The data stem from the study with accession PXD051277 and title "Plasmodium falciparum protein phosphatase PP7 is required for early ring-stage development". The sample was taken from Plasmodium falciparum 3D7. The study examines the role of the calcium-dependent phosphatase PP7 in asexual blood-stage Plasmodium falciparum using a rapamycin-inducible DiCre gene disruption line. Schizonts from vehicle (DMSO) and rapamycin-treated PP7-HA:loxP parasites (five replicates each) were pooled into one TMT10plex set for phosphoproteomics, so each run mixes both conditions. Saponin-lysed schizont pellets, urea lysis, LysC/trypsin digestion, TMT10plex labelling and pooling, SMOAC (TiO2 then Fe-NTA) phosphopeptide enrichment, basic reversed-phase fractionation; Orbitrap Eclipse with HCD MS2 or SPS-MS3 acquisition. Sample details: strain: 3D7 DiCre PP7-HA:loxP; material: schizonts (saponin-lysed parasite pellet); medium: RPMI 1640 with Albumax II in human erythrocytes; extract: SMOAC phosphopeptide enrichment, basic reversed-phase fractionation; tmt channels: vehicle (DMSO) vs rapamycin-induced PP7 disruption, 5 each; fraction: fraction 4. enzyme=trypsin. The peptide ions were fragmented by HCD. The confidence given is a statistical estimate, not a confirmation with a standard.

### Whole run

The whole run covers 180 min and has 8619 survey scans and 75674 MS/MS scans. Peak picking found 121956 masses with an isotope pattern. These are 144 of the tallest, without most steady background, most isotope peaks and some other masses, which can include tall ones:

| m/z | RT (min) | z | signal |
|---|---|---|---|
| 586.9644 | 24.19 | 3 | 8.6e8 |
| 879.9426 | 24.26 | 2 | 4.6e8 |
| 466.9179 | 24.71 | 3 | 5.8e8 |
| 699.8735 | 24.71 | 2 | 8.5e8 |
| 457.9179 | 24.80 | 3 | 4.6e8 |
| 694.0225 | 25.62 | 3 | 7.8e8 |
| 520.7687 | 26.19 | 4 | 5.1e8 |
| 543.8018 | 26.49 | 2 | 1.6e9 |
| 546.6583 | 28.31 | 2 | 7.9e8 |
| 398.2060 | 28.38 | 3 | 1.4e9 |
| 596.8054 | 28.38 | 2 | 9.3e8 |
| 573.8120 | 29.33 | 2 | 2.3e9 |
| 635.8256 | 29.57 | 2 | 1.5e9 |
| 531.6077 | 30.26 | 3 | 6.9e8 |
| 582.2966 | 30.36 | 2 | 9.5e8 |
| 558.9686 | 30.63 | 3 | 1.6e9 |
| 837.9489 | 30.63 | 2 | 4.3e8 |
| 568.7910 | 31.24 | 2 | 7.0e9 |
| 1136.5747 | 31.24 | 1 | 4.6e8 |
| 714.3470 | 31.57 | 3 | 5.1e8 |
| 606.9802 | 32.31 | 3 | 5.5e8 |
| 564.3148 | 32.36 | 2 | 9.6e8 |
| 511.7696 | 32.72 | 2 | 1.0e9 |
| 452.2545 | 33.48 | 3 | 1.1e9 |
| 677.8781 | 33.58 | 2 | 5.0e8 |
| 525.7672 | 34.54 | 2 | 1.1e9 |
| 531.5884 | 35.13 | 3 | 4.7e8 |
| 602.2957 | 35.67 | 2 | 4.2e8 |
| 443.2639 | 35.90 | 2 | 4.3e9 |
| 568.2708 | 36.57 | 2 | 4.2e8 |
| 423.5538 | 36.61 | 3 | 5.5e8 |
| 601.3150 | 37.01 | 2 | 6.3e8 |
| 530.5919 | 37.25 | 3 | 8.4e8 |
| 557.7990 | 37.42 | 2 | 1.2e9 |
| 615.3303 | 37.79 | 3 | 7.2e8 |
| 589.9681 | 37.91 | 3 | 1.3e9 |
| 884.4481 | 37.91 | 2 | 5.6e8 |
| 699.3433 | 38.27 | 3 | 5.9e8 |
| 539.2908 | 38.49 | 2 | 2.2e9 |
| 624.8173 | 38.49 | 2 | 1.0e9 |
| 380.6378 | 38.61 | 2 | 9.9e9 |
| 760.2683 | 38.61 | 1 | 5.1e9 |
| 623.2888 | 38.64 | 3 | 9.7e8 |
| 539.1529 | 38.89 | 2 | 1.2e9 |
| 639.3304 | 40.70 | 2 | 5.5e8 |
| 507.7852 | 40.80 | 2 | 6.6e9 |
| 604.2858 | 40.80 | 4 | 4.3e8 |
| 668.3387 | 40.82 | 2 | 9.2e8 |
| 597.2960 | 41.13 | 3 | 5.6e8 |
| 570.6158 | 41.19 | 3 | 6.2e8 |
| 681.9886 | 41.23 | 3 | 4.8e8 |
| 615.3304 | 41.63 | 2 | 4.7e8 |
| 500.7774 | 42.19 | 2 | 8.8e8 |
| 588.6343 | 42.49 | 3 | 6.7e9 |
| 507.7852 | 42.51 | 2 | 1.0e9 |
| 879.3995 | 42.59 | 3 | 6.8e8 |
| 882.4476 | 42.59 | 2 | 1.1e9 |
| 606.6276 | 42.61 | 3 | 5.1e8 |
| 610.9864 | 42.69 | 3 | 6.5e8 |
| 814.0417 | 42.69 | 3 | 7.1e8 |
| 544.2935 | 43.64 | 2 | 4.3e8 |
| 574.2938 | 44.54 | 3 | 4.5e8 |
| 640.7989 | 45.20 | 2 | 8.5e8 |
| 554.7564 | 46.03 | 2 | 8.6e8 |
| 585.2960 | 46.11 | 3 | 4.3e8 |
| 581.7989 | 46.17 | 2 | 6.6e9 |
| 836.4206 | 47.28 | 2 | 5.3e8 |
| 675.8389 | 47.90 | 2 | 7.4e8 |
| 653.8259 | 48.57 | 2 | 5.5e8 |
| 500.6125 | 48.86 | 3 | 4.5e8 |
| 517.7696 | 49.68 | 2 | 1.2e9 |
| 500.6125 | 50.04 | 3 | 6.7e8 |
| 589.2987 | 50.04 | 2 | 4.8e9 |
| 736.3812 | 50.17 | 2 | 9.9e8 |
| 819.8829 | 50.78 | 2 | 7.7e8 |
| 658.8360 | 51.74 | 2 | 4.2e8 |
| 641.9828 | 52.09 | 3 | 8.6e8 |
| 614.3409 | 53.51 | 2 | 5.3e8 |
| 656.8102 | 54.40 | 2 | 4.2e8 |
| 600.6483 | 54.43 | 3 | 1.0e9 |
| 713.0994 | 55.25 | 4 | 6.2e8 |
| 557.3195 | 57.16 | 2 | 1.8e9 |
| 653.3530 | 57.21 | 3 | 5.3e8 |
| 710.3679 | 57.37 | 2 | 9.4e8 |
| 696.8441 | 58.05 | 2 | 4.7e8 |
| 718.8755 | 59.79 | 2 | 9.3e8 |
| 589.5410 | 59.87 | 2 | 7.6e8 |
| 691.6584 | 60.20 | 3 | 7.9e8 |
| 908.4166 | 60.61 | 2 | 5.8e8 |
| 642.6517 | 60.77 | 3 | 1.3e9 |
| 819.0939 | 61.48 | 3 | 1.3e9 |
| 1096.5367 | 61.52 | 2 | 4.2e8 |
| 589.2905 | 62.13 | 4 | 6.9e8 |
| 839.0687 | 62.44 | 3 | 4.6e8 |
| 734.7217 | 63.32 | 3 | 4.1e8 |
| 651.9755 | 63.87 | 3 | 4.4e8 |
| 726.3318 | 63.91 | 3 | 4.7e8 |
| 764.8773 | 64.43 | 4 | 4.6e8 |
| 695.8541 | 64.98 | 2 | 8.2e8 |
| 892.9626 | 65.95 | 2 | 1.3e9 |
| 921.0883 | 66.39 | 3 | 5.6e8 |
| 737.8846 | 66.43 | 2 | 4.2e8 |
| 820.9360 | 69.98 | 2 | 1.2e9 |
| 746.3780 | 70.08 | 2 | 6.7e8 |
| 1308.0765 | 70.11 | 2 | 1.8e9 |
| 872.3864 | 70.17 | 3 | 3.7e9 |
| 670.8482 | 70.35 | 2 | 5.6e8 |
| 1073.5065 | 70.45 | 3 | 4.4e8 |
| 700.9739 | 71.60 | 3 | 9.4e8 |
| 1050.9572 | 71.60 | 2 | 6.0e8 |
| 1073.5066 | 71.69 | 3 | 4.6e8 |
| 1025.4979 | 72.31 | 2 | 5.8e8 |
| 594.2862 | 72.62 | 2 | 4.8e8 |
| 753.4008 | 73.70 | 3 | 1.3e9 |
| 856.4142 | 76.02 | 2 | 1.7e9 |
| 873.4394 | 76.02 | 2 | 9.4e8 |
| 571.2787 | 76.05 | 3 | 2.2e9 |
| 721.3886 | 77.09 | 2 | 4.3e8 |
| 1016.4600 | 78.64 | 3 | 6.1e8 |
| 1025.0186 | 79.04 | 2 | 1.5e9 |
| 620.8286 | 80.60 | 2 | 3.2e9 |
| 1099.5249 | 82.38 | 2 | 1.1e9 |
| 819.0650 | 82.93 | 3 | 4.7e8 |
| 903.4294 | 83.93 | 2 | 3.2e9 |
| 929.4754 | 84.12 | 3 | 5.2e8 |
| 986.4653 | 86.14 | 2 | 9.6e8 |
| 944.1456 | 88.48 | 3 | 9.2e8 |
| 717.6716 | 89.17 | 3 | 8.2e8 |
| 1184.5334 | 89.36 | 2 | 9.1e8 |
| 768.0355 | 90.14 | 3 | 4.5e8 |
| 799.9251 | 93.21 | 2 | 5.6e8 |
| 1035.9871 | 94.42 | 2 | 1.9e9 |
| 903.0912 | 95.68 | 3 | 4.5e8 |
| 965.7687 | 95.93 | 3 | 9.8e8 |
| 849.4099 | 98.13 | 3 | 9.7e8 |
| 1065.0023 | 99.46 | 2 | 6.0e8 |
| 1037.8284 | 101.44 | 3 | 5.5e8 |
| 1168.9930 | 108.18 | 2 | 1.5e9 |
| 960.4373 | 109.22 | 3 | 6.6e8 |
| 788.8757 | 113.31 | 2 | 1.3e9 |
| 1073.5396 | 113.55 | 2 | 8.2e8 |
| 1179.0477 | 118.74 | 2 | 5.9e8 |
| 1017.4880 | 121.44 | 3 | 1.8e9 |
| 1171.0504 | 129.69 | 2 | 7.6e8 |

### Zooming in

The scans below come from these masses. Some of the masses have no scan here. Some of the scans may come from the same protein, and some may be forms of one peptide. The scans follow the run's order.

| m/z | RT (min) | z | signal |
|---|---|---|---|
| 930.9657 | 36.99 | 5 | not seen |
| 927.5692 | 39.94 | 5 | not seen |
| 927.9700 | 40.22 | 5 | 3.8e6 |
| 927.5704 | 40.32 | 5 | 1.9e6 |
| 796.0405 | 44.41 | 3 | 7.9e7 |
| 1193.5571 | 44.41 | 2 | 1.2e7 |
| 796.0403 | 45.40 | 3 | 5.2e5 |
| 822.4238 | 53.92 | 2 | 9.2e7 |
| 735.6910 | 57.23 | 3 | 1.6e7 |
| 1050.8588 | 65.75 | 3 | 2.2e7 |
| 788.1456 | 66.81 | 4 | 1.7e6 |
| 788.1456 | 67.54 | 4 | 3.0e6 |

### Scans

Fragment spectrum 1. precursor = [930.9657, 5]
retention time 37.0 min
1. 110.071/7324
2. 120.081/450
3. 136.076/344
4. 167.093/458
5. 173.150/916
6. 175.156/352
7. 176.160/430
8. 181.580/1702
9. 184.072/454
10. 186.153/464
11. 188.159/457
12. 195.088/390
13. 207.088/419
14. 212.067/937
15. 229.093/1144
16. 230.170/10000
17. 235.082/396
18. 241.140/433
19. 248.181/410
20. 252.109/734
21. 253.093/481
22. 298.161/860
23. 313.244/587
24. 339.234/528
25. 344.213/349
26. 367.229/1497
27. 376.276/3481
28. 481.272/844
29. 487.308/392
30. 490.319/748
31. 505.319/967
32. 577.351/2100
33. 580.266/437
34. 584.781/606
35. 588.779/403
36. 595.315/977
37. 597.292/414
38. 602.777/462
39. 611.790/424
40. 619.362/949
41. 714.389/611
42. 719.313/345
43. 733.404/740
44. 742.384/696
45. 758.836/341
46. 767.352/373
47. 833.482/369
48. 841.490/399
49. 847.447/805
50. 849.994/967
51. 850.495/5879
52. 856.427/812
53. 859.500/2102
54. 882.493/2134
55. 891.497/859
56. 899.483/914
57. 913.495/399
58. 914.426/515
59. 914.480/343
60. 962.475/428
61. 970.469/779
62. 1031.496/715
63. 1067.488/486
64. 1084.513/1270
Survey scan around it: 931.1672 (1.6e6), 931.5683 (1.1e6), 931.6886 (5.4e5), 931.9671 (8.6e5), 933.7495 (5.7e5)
Hits:
#1 [TMT6plex]-HNNFNNNHM[Oxidation]NNYNGHNNNNNDDDDNGDHS[Phospho]DNNNEK[TMT6plex] isolated at M+1 | 0.65
#2 [TMT6plex]-HNNFNNNHM[Oxidation]NNY[Phospho]N[Deamidated]GHNNNNNDDDDNGDHSDNNNEK[TMT6plex] | 0.10
#3 [TMT6plex]-HNNFNNNHM[Oxidation]NNY[Phospho]NGHNNNNNDDDDN[Deamidated]GDHSDNNNEK[TMT6plex] | 0.05
#4 anything else | 0.20
Protein: E3 ubiquitin-protein ligase CHIP (PF3D7_0707700, Q8IC12), if the peptide is right
Ions assigned (first sequence):
110.07: imm(H)
120.08: imm(F)
136.08: imm(Y)
230.17: tag ion
241.14: b2 2+
298.16: b3 2+
339.23: a1
367.23: b1
376.28: y1
481.27: b2
487.31: y2-H2O
505.32: y2
584.78: y8-H3PO4 2+
595.32: b3
602.78: b8-NH3 2+
619.36: y3
714.39: a4
733.40: y4
742.38: b4
847.45: y5
856.43: b5
962.48: y6
970.47: b6
1031.50: y7-H3PO4
1067.49: b7-NH3
1084.51: b7

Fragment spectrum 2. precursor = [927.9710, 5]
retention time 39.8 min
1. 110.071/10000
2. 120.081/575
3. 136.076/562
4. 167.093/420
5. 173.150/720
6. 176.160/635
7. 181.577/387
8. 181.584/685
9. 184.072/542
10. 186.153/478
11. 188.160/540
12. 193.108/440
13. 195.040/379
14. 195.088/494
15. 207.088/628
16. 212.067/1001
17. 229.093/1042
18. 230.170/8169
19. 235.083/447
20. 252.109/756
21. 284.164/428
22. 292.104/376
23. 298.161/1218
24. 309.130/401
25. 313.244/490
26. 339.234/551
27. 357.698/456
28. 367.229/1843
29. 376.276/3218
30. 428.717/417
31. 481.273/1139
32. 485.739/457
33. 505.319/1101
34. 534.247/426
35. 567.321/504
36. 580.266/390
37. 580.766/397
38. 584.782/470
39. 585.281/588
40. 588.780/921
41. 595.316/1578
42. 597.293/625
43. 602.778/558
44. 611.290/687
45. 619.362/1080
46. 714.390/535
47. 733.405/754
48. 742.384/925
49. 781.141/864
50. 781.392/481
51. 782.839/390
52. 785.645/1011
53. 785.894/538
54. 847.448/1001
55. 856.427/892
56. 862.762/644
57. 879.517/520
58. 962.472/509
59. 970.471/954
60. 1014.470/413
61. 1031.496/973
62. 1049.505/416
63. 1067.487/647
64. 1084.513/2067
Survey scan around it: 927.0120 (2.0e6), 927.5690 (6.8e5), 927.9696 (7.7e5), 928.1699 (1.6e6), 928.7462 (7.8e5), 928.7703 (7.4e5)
Hits:
#1 [TMT6plex]-HNNFNNNHMNNYNGHNNNNNDDDDNGDHS[Phospho]DNNNEK[TMT6plex] isolated at M+2 | 0.70
#2 [TMT6plex]-HNNFNNNHMNNY[Phospho]NGHNNNNNDDDDNGDHSDNNNEK[TMT6plex] isolated at M+2 | 0.15
#3 anything else | 0.15
The peaks do not settle the modification site.
Protein: E3 ubiquitin-protein ligase CHIP (PF3D7_0707700, Q8IC12), if the peptide is right
Ions assigned (first sequence):
110.07: imm(H)
120.08: imm(F)
136.08: imm(Y)
167.09: int. GH-CO
195.09: int. GH
229.09: int. NN
230.17: tag ion
252.11: int. NH
298.16: b3 2+
309.13: int. NGH
339.23: a1
367.23: b1
376.28: y1
428.72: b5 2+
481.27: b2
485.74: b6 2+
505.32: y2
534.25: b7-NH3 2+
567.32: a3
584.78: y8-H3PO4 2+
585.28: y8-H3PO4 2+ isotope
595.32: b3
602.78: b8-NH3 2+
611.29: b8 2+
619.36: y3
714.39: a4
733.41: y4
742.38: b4
847.45: y5
856.43: b5
962.47: y6
970.47: b6
1031.50: y7-H3PO4
1067.49: b7-NH3
1084.51: b7

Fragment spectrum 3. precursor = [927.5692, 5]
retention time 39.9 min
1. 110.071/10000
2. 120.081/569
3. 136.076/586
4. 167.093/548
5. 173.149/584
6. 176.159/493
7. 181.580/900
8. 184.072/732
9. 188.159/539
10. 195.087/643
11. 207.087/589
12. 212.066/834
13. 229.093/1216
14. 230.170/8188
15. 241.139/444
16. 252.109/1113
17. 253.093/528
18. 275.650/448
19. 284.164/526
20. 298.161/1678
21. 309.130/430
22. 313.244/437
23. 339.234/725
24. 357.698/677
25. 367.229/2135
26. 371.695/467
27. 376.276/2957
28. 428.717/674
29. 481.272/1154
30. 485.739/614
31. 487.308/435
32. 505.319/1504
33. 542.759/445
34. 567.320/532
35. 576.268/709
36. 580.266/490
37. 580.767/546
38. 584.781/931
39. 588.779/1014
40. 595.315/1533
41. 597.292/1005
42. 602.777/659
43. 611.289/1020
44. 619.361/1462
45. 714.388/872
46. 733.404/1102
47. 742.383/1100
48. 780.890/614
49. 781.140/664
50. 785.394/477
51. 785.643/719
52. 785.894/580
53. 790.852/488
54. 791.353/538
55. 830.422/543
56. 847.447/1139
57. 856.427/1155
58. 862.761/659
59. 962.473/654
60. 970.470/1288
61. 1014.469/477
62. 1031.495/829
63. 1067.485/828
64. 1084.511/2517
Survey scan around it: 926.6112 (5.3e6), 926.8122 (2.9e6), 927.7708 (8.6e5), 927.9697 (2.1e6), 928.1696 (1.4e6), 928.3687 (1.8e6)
Hits:
#1 [TMT6plex]-HNNFNNNHMNNYNGHNNNNNDDDDNGDHS[Phospho]DNNNEK[TMT6plex] | 0.98
Protein: E3 ubiquitin-protein ligase CHIP (PF3D7_0707700, Q8IC12)
Ions assigned:
110.07: imm(H)
120.08: imm(F)
136.08: imm(Y)
167.09: int. GH-CO
195.09: int. GH
229.09: int. NN
230.17: tag ion
241.14: b2 2+
252.11: int. NH
253.09: int. DH
298.16: b3 2+
309.13: int. NGH
339.23: a1
367.23: b1
371.70: b4 2+
376.28: y1
428.72: b5 2+
481.27: b2
485.74: b6 2+
487.31: y2-H2O
505.32: y2
542.76: b7 2+
567.32: a3
584.78: y8-H3PO4 2+
595.32: b3
602.78: b8-NH3 2+
611.29: b8 2+
619.36: y3
714.39: a4
733.40: y4
742.38: b4
790.85: b11 2+
791.35: b11 2+ isotope
830.42: y5-NH3
847.45: y5
856.43: b5
962.47: y6
970.47: b6
1031.50: y7-H3PO4
1067.49: b7-NH3
1084.51: b7

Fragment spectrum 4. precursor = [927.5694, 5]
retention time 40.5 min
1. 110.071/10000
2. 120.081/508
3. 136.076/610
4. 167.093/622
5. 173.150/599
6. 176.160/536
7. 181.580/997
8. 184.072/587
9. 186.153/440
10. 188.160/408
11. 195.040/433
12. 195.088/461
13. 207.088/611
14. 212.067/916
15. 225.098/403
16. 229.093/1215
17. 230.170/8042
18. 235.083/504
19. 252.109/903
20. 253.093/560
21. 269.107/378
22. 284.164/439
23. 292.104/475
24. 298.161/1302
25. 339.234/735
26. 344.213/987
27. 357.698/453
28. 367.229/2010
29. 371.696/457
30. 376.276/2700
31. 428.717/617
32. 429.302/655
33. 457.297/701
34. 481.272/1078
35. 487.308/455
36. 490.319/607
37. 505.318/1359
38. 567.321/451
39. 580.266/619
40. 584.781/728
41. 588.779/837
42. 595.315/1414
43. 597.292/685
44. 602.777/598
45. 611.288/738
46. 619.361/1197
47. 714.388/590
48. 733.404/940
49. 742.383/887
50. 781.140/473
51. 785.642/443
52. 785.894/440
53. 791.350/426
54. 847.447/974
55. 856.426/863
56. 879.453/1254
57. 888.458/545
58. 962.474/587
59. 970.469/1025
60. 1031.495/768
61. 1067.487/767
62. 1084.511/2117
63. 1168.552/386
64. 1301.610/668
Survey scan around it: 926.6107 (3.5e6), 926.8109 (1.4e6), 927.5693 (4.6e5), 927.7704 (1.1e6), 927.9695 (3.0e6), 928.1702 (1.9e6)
The same precursor as scan 3. Shared peaks include that scan's b7, b8 2+, y1, y2, y3, y4, y5 and y6.
Hits:
#1 [TMT6plex]-HNNFNNNHMNNYNGHNNNNNDDDDNGDHS[Phospho]DNNNEK[TMT6plex] | 0.90
Protein: E3 ubiquitin-protein ligase CHIP (PF3D7_0707700, Q8IC12)
Ions assigned:
110.07: imm(H)
120.08: imm(F)
136.08: imm(Y)
167.09: int. GH-CO
195.09: int. GH
225.10: int. DH-CO
229.09: int. NN
230.17: tag ion
252.11: int. NH
253.09: int. DH
269.11: int. HM
298.16: b3 2+
339.23: a1
367.23: b1
371.70: b4 2+
376.28: y1
428.72: b5 2+
481.27: b2
487.31: y2-H2O
505.32: y2
567.32: a3
584.78: y8-H3PO4 2+
595.32: b3
602.78: b8-NH3 2+
611.29: b8 2+
619.36: y3
714.39: a4
733.40: y4
742.38: b4
847.45: y5
856.43: b5
962.47: y6
970.47: b6
1031.50: y7-H3PO4
1067.49: b7-NH3
1084.51: b7
1168.55: y8-H3PO4

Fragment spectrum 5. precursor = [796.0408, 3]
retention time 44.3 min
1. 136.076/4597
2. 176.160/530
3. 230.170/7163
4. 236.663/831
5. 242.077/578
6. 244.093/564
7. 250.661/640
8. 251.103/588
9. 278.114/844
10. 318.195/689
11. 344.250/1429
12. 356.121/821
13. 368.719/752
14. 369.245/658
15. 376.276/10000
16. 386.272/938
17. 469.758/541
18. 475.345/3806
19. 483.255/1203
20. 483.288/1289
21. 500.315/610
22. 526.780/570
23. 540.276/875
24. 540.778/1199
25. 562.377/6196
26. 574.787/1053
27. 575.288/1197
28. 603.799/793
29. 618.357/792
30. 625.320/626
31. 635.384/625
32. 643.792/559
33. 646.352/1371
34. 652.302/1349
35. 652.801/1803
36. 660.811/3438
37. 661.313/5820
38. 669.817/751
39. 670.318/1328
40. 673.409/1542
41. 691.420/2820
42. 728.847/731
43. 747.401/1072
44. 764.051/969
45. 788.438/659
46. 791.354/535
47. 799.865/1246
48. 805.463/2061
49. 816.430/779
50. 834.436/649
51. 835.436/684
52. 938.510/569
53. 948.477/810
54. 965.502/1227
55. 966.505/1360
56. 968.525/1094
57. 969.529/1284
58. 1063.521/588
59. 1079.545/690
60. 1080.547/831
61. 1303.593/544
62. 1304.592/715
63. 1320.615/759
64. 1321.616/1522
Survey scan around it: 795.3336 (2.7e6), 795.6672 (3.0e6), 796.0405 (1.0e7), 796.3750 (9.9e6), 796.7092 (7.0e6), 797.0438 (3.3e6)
Hits:
#1 [TMT6plex]-RNYTSNNS[Phospho]GDYNESVK[TMT6plex] | 0.99
Protein: E3 ubiquitin-protein ligase CHIP (PF3D7_0707700, Q8IC12)
Ions assigned:
136.08: imm(Y)
230.17: tag ion
244.09: int. NE
250.66: b2 2+
278.11: int. NY
376.28: y1
386.27: b1
475.35: y2
483.26: b6 2+
483.29: b2-NH3
500.32: b2
540.28: b7 2+
562.38: y3
574.79: b8-H3PO4 2+
575.29: b8-H3PO4 2+ isotope
635.38: a3
646.35: b3-NH3
660.81: b10-H3PO4 2+
673.41: y4-H2O
691.42: y4
747.40: b4-NH3
788.44: y5-NH3
805.46: y5
834.44: b5-NH3
835.44: b5-NH3 isotope
948.48: b6-NH3
965.50: b6
966.51: b6 isotope
968.53: y6
969.53: y6 isotope
1079.55: b7
1080.55: b7 isotope
1320.62: b10-H3PO4

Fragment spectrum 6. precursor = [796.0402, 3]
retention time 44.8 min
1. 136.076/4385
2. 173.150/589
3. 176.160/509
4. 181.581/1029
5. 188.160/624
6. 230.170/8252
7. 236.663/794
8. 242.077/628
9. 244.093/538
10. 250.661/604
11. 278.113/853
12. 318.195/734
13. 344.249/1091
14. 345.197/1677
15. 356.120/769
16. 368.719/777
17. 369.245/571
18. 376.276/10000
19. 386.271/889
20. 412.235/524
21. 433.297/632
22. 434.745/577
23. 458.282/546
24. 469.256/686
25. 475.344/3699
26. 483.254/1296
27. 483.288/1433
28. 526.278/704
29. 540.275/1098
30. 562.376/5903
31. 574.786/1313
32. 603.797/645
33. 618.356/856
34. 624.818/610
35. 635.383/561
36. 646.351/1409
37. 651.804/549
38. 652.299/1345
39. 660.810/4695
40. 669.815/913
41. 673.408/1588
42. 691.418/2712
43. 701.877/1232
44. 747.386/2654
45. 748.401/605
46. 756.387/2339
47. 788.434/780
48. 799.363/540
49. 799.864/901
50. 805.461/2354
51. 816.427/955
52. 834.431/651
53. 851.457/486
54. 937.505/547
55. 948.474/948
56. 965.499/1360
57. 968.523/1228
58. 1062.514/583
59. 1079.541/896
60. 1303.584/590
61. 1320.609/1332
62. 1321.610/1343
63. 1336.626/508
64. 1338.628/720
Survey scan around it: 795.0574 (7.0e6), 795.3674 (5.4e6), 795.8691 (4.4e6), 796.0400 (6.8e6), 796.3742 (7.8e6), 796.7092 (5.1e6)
Same precursor as scan 5. Shared peaks include scan 5's b7, b7 2+, y1, y2, y3, y4, y5 and y6.
Hits:
#1 [TMT6plex]-RNYTSNNS[Phospho]GDYNESVK[TMT6plex] | 0.99
Protein: E3 ubiquitin-protein ligase CHIP (PF3D7_0707700, Q8IC12)
Ions assigned:
136.08: imm(Y)
230.17: tag ion
244.09: int. NE
250.66: b2 2+
278.11: int. NY
376.28: y1
386.27: b1
475.34: y2
483.25: b6 2+
483.29: b2-NH3
540.28: b7 2+
562.38: y3
574.79: b8-H3PO4 2+
635.38: a3
646.35: b3-NH3
660.81: b10-H3PO4 2+
673.41: y4-H2O
691.42: y4
788.43: y5-NH3
799.36: b12-H3PO4 2+
799.86: b12-H3PO4 2+ isotope
805.46: y5
834.43: b5-NH3
851.46: b5
937.51: a6
948.47: b6-NH3
965.50: b6
968.52: y6
1062.51: b7-NH3
1079.54: b7
1320.61: b10-H3PO4
1321.61: b10-H3PO4 isotope

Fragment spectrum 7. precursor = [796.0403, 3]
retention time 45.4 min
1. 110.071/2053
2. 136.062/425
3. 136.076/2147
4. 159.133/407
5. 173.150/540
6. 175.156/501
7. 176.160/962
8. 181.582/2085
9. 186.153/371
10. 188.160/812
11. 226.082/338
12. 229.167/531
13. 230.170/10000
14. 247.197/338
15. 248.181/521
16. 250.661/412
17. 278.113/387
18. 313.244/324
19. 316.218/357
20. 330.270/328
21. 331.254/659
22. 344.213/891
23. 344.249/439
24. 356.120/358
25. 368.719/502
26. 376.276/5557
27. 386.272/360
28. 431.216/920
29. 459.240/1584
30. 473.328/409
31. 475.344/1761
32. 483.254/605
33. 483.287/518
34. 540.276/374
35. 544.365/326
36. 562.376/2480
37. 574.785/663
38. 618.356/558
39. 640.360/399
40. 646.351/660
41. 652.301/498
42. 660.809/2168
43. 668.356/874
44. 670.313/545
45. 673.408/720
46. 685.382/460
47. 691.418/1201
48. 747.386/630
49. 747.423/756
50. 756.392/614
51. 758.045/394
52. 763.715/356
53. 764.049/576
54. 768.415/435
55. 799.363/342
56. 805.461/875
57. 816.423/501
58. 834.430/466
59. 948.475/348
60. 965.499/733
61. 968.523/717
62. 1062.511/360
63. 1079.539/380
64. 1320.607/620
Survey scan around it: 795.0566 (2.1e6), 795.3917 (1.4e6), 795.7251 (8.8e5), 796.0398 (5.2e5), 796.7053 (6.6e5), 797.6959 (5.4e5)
Same precursor as scan 6. Recurring here: scan 6's b7, b7 2+, y1, y2, y3, y4, y5 and y6.
Hits:
#1 [TMT6plex]-RNYTSNNS[Phospho]GDYNESVK[TMT6plex] | 0.99
Protein: E3 ubiquitin-protein ligase CHIP (PF3D7_0707700, Q8IC12)
Ions assigned:
136.08: imm(Y)
230.17: tag ion
250.66: b2 2+
278.11: int. NY
376.28: y1
386.27: b1
475.34: y2
483.25: b6 2+
483.29: b2-NH3
540.28: b7 2+
544.37: y3-H2O
562.38: y3
574.79: b8-H3PO4 2+
646.35: b3-NH3
660.81: b10-H3PO4 2+
673.41: y4-H2O
691.42: y4
799.36: b12-H3PO4 2+
805.46: y5
834.43: b5-NH3
948.48: b6-NH3
965.50: b6
968.52: y6
1062.51: b7-NH3
1079.54: b7
1320.61: b10-H3PO4

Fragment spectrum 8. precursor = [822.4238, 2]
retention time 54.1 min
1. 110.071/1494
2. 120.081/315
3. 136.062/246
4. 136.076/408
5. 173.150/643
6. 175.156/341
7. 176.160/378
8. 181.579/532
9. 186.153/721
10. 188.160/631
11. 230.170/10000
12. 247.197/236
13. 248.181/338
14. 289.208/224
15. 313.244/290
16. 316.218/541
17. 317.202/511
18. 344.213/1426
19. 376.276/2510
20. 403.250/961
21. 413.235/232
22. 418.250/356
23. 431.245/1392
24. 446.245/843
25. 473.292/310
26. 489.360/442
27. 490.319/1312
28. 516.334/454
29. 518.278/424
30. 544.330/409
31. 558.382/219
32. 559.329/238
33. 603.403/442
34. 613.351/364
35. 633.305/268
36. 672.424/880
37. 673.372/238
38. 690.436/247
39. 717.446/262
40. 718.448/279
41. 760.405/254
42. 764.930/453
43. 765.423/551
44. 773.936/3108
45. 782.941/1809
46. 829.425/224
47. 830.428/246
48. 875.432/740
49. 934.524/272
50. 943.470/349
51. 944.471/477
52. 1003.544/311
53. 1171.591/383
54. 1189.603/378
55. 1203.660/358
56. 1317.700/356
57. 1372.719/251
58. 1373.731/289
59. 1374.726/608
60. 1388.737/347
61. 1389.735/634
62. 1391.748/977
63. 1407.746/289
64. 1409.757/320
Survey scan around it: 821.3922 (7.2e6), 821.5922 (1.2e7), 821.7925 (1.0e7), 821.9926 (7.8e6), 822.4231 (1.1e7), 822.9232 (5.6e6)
Hits:
#1 [TMT6plex]-NSIS[Phospho]SENLNK[TMT6plex] | 0.60
#2 [TMT6plex]-NSISS[Phospho]ENLNK[TMT6plex] | 0.40
The peaks do not settle the modification site.
Protein: E3 ubiquitin-protein ligase CHIP (PF3D7_0707700, Q8IC12)
Ions assigned (first sequence):
230.17: tag ion
316.22: a1
344.21: b1
376.28: y1
403.25: a2
413.24: b2-H2O
431.25: b2
473.29: y2-NH3
490.32: y2
516.33: a3
544.33: b3
603.40: y3
613.35: b4-H3PO4
717.45: y4
829.43: b6-H3PO4
943.47: b7-H3PO4

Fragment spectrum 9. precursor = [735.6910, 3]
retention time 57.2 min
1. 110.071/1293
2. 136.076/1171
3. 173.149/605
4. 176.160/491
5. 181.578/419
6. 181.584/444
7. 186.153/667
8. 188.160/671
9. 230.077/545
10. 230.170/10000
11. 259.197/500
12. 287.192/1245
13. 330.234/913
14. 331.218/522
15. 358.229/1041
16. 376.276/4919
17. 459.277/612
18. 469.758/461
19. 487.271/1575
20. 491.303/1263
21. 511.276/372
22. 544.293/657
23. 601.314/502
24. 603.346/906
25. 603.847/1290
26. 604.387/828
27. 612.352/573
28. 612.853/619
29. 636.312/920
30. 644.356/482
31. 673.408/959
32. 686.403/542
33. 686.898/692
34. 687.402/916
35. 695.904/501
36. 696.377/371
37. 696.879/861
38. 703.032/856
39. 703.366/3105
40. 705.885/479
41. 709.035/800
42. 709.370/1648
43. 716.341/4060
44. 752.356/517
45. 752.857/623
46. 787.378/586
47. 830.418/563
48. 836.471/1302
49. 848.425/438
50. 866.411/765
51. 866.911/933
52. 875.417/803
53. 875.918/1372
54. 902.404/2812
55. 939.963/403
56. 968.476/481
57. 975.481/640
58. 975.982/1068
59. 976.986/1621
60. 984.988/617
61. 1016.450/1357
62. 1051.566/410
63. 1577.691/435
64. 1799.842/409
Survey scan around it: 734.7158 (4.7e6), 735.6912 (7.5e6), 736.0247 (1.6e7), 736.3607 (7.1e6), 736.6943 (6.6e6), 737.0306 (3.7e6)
Hits:
#1 [TMT6plex]-GAEGGDADNVRYS[Phospho]IDK[TMT6plex] | 0.99
Protein: E3 ubiquitin-protein ligase CHIP (PF3D7_0707700, Q8IC12)
Ions assigned:
136.08: imm(Y)
230.08: int. DN
230.17: tag ion
259.20: a1
287.19: b1
330.23: a2
358.23: b2
376.28: y1
459.28: a3
487.27: b3
491.30: y2
544.29: b4
601.31: b5
603.35: y8-H3PO4 2+
603.85: y8-H3PO4 2+ isotope
604.39: y3
636.31: b11 2+
673.41: y4-H3PO4
696.38: y10-H3PO4 2+
703.03: p-H3PO4 3+
716.34: b6
752.36: b13-H3PO4 2+
752.86: b13-H3PO4 2+ isotope
787.38: b7
836.47: y5-H3PO4
866.41: b15-H3PO4 2+
866.91: b15-H3PO4 2+ isotope
902.40: b8
1016.45: b9

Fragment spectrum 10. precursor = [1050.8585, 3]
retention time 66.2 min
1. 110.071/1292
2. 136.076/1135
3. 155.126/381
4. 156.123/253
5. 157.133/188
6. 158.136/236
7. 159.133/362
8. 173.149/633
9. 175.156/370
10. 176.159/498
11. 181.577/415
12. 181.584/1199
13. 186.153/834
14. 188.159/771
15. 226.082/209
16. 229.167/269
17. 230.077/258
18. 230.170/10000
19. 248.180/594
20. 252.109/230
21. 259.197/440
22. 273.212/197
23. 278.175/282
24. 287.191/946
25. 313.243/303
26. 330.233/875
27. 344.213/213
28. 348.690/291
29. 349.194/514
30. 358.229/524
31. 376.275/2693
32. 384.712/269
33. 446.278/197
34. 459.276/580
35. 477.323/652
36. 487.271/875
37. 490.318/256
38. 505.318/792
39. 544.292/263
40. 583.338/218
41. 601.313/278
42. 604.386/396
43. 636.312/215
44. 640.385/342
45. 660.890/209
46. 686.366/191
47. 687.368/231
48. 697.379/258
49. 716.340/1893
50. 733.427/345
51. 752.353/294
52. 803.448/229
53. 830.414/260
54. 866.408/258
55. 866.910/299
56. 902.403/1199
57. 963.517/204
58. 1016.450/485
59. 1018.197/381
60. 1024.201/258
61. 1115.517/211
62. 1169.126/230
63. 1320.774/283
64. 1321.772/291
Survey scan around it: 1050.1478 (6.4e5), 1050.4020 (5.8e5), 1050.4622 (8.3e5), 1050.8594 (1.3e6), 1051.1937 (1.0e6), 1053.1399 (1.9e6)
Hits:
#1 [TMT6plex]-GAEGGDADNVRYS[Phospho]IDK[TMT6plex]TEEVEK[TMT6plex] isolated at M+1 | 0.98
Protein: E3 ubiquitin-protein ligase CHIP (PF3D7_0707700, Q8IC12)
Ions assigned:
136.08: imm(Y)
230.08: int. GGD
230.17: tag ion
259.20: a1
287.19: b1
330.23: a2
358.23: b2
376.28: y1
459.28: a3
487.27: b3
505.32: y2
544.29: b4
601.31: b5
604.39: y3
636.31: b11 2+
660.89: y7 2+
716.34: b6
733.43: y4
752.35: b13-H3PO4 2+
866.41: b15-H3PO4 2+
866.91: b15-H3PO4 2+ isotope
902.40: b8
963.52: y6
1016.45: b9
1115.52: b10
1320.77: y7
1321.77: y7 isotope

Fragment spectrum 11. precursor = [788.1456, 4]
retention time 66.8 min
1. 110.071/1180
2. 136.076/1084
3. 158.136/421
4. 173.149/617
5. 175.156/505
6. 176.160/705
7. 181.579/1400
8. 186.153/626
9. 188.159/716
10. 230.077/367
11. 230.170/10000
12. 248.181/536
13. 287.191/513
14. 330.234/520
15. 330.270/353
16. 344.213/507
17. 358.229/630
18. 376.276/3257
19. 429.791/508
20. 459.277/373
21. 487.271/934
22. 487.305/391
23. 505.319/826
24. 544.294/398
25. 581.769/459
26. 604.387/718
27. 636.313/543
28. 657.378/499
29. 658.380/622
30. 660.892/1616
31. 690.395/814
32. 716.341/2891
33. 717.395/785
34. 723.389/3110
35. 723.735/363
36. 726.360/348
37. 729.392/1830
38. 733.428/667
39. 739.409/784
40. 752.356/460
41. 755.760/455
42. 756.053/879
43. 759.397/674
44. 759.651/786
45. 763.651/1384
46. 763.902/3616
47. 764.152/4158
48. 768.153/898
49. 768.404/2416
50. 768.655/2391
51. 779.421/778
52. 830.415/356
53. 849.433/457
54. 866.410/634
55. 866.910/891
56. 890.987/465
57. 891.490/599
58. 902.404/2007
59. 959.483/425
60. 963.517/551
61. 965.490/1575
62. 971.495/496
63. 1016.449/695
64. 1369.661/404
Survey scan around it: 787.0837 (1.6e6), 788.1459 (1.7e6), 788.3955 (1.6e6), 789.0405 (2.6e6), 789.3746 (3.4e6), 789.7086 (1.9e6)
Compared with scan 9, this peptide measures about 944.50 Da heavier. Shared peaks include that scan's b2, b3, b4, b6, b8, b9, b11 2+ and y1.
Hits:
#1 [TMT6plex]-GAEGGDADNVRYS[Phospho]IDK[TMT6plex]TEEVEK[TMT6plex] | 0.99
Protein: E3 ubiquitin-protein ligase CHIP (PF3D7_0707700, Q8IC12)
Ions assigned:
136.08: imm(Y)
230.08: int. GGD
230.17: tag ion
287.19: b1
330.23: a2
358.23: b2
376.28: y1
459.28: a3
487.27: b3
487.31: y2-H2O
505.32: y2
544.29: b4
604.39: y3
636.31: b11 2+
660.89: y7 2+
716.34: b6
717.40: int. K[TMT6plex]TEE
733.43: y4
752.36: b13-H3PO4 2+
763.65: p-H3PO4 4+
763.90: p-H3PO4 4+ isotope
764.15: p-H3PO4 4+ 2nd isotope
849.43: y10-H2O 2+
866.41: b15-H3PO4 2+
866.91: b15-H3PO4 2+ isotope
890.99: y11-H3PO4 2+
891.49: y11-H3PO4 2+ isotope
902.40: b8
963.52: y6
1016.45: b9

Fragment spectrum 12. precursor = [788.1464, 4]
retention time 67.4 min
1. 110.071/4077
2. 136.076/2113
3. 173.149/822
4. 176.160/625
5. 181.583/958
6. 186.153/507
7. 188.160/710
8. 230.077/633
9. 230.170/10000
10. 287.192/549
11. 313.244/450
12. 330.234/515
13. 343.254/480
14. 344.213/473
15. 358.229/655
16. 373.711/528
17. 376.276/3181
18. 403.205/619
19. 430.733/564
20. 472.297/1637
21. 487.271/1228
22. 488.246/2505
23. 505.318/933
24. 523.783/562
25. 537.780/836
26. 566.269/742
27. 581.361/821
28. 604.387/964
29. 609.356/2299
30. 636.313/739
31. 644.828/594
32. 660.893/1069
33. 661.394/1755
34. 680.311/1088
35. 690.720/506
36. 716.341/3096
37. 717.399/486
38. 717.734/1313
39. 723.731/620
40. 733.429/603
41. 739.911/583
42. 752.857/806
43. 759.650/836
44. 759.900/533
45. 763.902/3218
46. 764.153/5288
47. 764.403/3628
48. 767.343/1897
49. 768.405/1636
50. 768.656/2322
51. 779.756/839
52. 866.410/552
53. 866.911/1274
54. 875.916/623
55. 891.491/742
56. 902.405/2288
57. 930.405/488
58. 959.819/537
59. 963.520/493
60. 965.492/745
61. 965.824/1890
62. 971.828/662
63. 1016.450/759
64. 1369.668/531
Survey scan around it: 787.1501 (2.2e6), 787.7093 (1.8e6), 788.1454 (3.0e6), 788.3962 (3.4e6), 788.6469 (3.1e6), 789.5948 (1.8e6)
The same precursor as scan 11. The peaks in common include that scan's b9, b11 2+, y1, y2, y3, y4, y6 and y7 2+.
Hits:
#1 [TMT6plex]-GAEGGDADNVRYS[Phospho]IDK[TMT6plex]TEEVEK[TMT6plex] | 0.80
#2 [TMT6plex]-GAEGGDADNVRY[Phospho]SIDK[TMT6plex]TEEVEK[TMT6plex] | 0.20
The peaks do not settle the modification site.
Protein: E3 ubiquitin-protein ligase CHIP (PF3D7_0707700, Q8IC12)
Ions assigned (first sequence):
136.08: imm(Y)
230.08: int. GGD
230.17: tag ion
287.19: b1
330.23: a2
358.23: b2
376.28: y1
487.27: b3
505.32: y2
604.39: y3
636.31: b11 2+
660.89: y7 2+
716.34: b6
717.40: int. K[TMT6plex]TEE
733.43: y4
866.41: b15-H3PO4 2+
902.41: b8
963.52: y6
1016.45: b9

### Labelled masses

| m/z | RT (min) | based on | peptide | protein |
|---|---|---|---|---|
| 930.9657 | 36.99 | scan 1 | [TMT6plex]-HNNFNNNHM[Oxidation]NNYNGHNNNNNDDDDNGDHS[Phospho]DNNNEK[TMT6plex] isolated at M+1 (uncertain) | E3 ubiquitin-protein ligase CHIP (Q8IC12), if the peptide is right |
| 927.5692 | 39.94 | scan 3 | [TMT6plex]-HNNFNNNHMNNYNGHNNNNNDDDDNGDHS[Phospho]DNNNEK[TMT6plex] | E3 ubiquitin-protein ligase CHIP (Q8IC12) |
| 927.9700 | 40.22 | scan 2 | [TMT6plex]-HNNFNNNHMNNYNGHNNNNNDDDDNGDHS[Phospho]DNNNEK[TMT6plex] isolated at M+2 (uncertain) | E3 ubiquitin-protein ligase CHIP (Q8IC12), if the peptide is right |
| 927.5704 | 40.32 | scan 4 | [TMT6plex]-HNNFNNNHMNNYNGHNNNNNDDDDNGDHS[Phospho]DNNNEK[TMT6plex] | E3 ubiquitin-protein ligase CHIP (Q8IC12) |
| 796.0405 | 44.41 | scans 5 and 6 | [TMT6plex]-RNYTSNNS[Phospho]GDYNESVK[TMT6plex] | E3 ubiquitin-protein ligase CHIP (Q8IC12) |
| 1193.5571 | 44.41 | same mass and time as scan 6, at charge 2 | [TMT6plex]-RNYTSNNS[Phospho]GDYNESVK[TMT6plex] | E3 ubiquitin-protein ligase CHIP (Q8IC12) |
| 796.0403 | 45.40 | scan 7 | [TMT6plex]-RNYTSNNS[Phospho]GDYNESVK[TMT6plex] | E3 ubiquitin-protein ligase CHIP (Q8IC12) |
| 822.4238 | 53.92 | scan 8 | [TMT6plex]-NSIS[Phospho]SENLNK[TMT6plex] (site uncertain) | E3 ubiquitin-protein ligase CHIP (Q8IC12) |
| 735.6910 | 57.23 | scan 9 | [TMT6plex]-GAEGGDADNVRYS[Phospho]IDK[TMT6plex] | E3 ubiquitin-protein ligase CHIP (Q8IC12) |
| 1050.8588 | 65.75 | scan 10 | [TMT6plex]-GAEGGDADNVRYS[Phospho]IDK[TMT6plex]TEEVEK[TMT6plex] isolated at M+1 | E3 ubiquitin-protein ligase CHIP (Q8IC12) |
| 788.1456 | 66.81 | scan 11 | [TMT6plex]-GAEGGDADNVRYS[Phospho]IDK[TMT6plex]TEEVEK[TMT6plex] | E3 ubiquitin-protein ligase CHIP (Q8IC12) |
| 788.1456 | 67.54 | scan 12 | [TMT6plex]-GAEGGDADNVRYS[Phospho]IDK[TMT6plex]TEEVEK[TMT6plex] (site uncertain) | E3 ubiquitin-protein ligase CHIP (Q8IC12) |

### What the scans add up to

- Scans 3, 4, 5, 6, 7, 8, 9, 10, 11 and 12: 5 peptides of E3 ubiquitin-protein ligase CHIP (PF3D7_0707700, Q8IC12). These scans cover residues 287-321, 615-630, 650-659 and 664-685 of its 961 residues. Scans 1 and 2 may belong here too.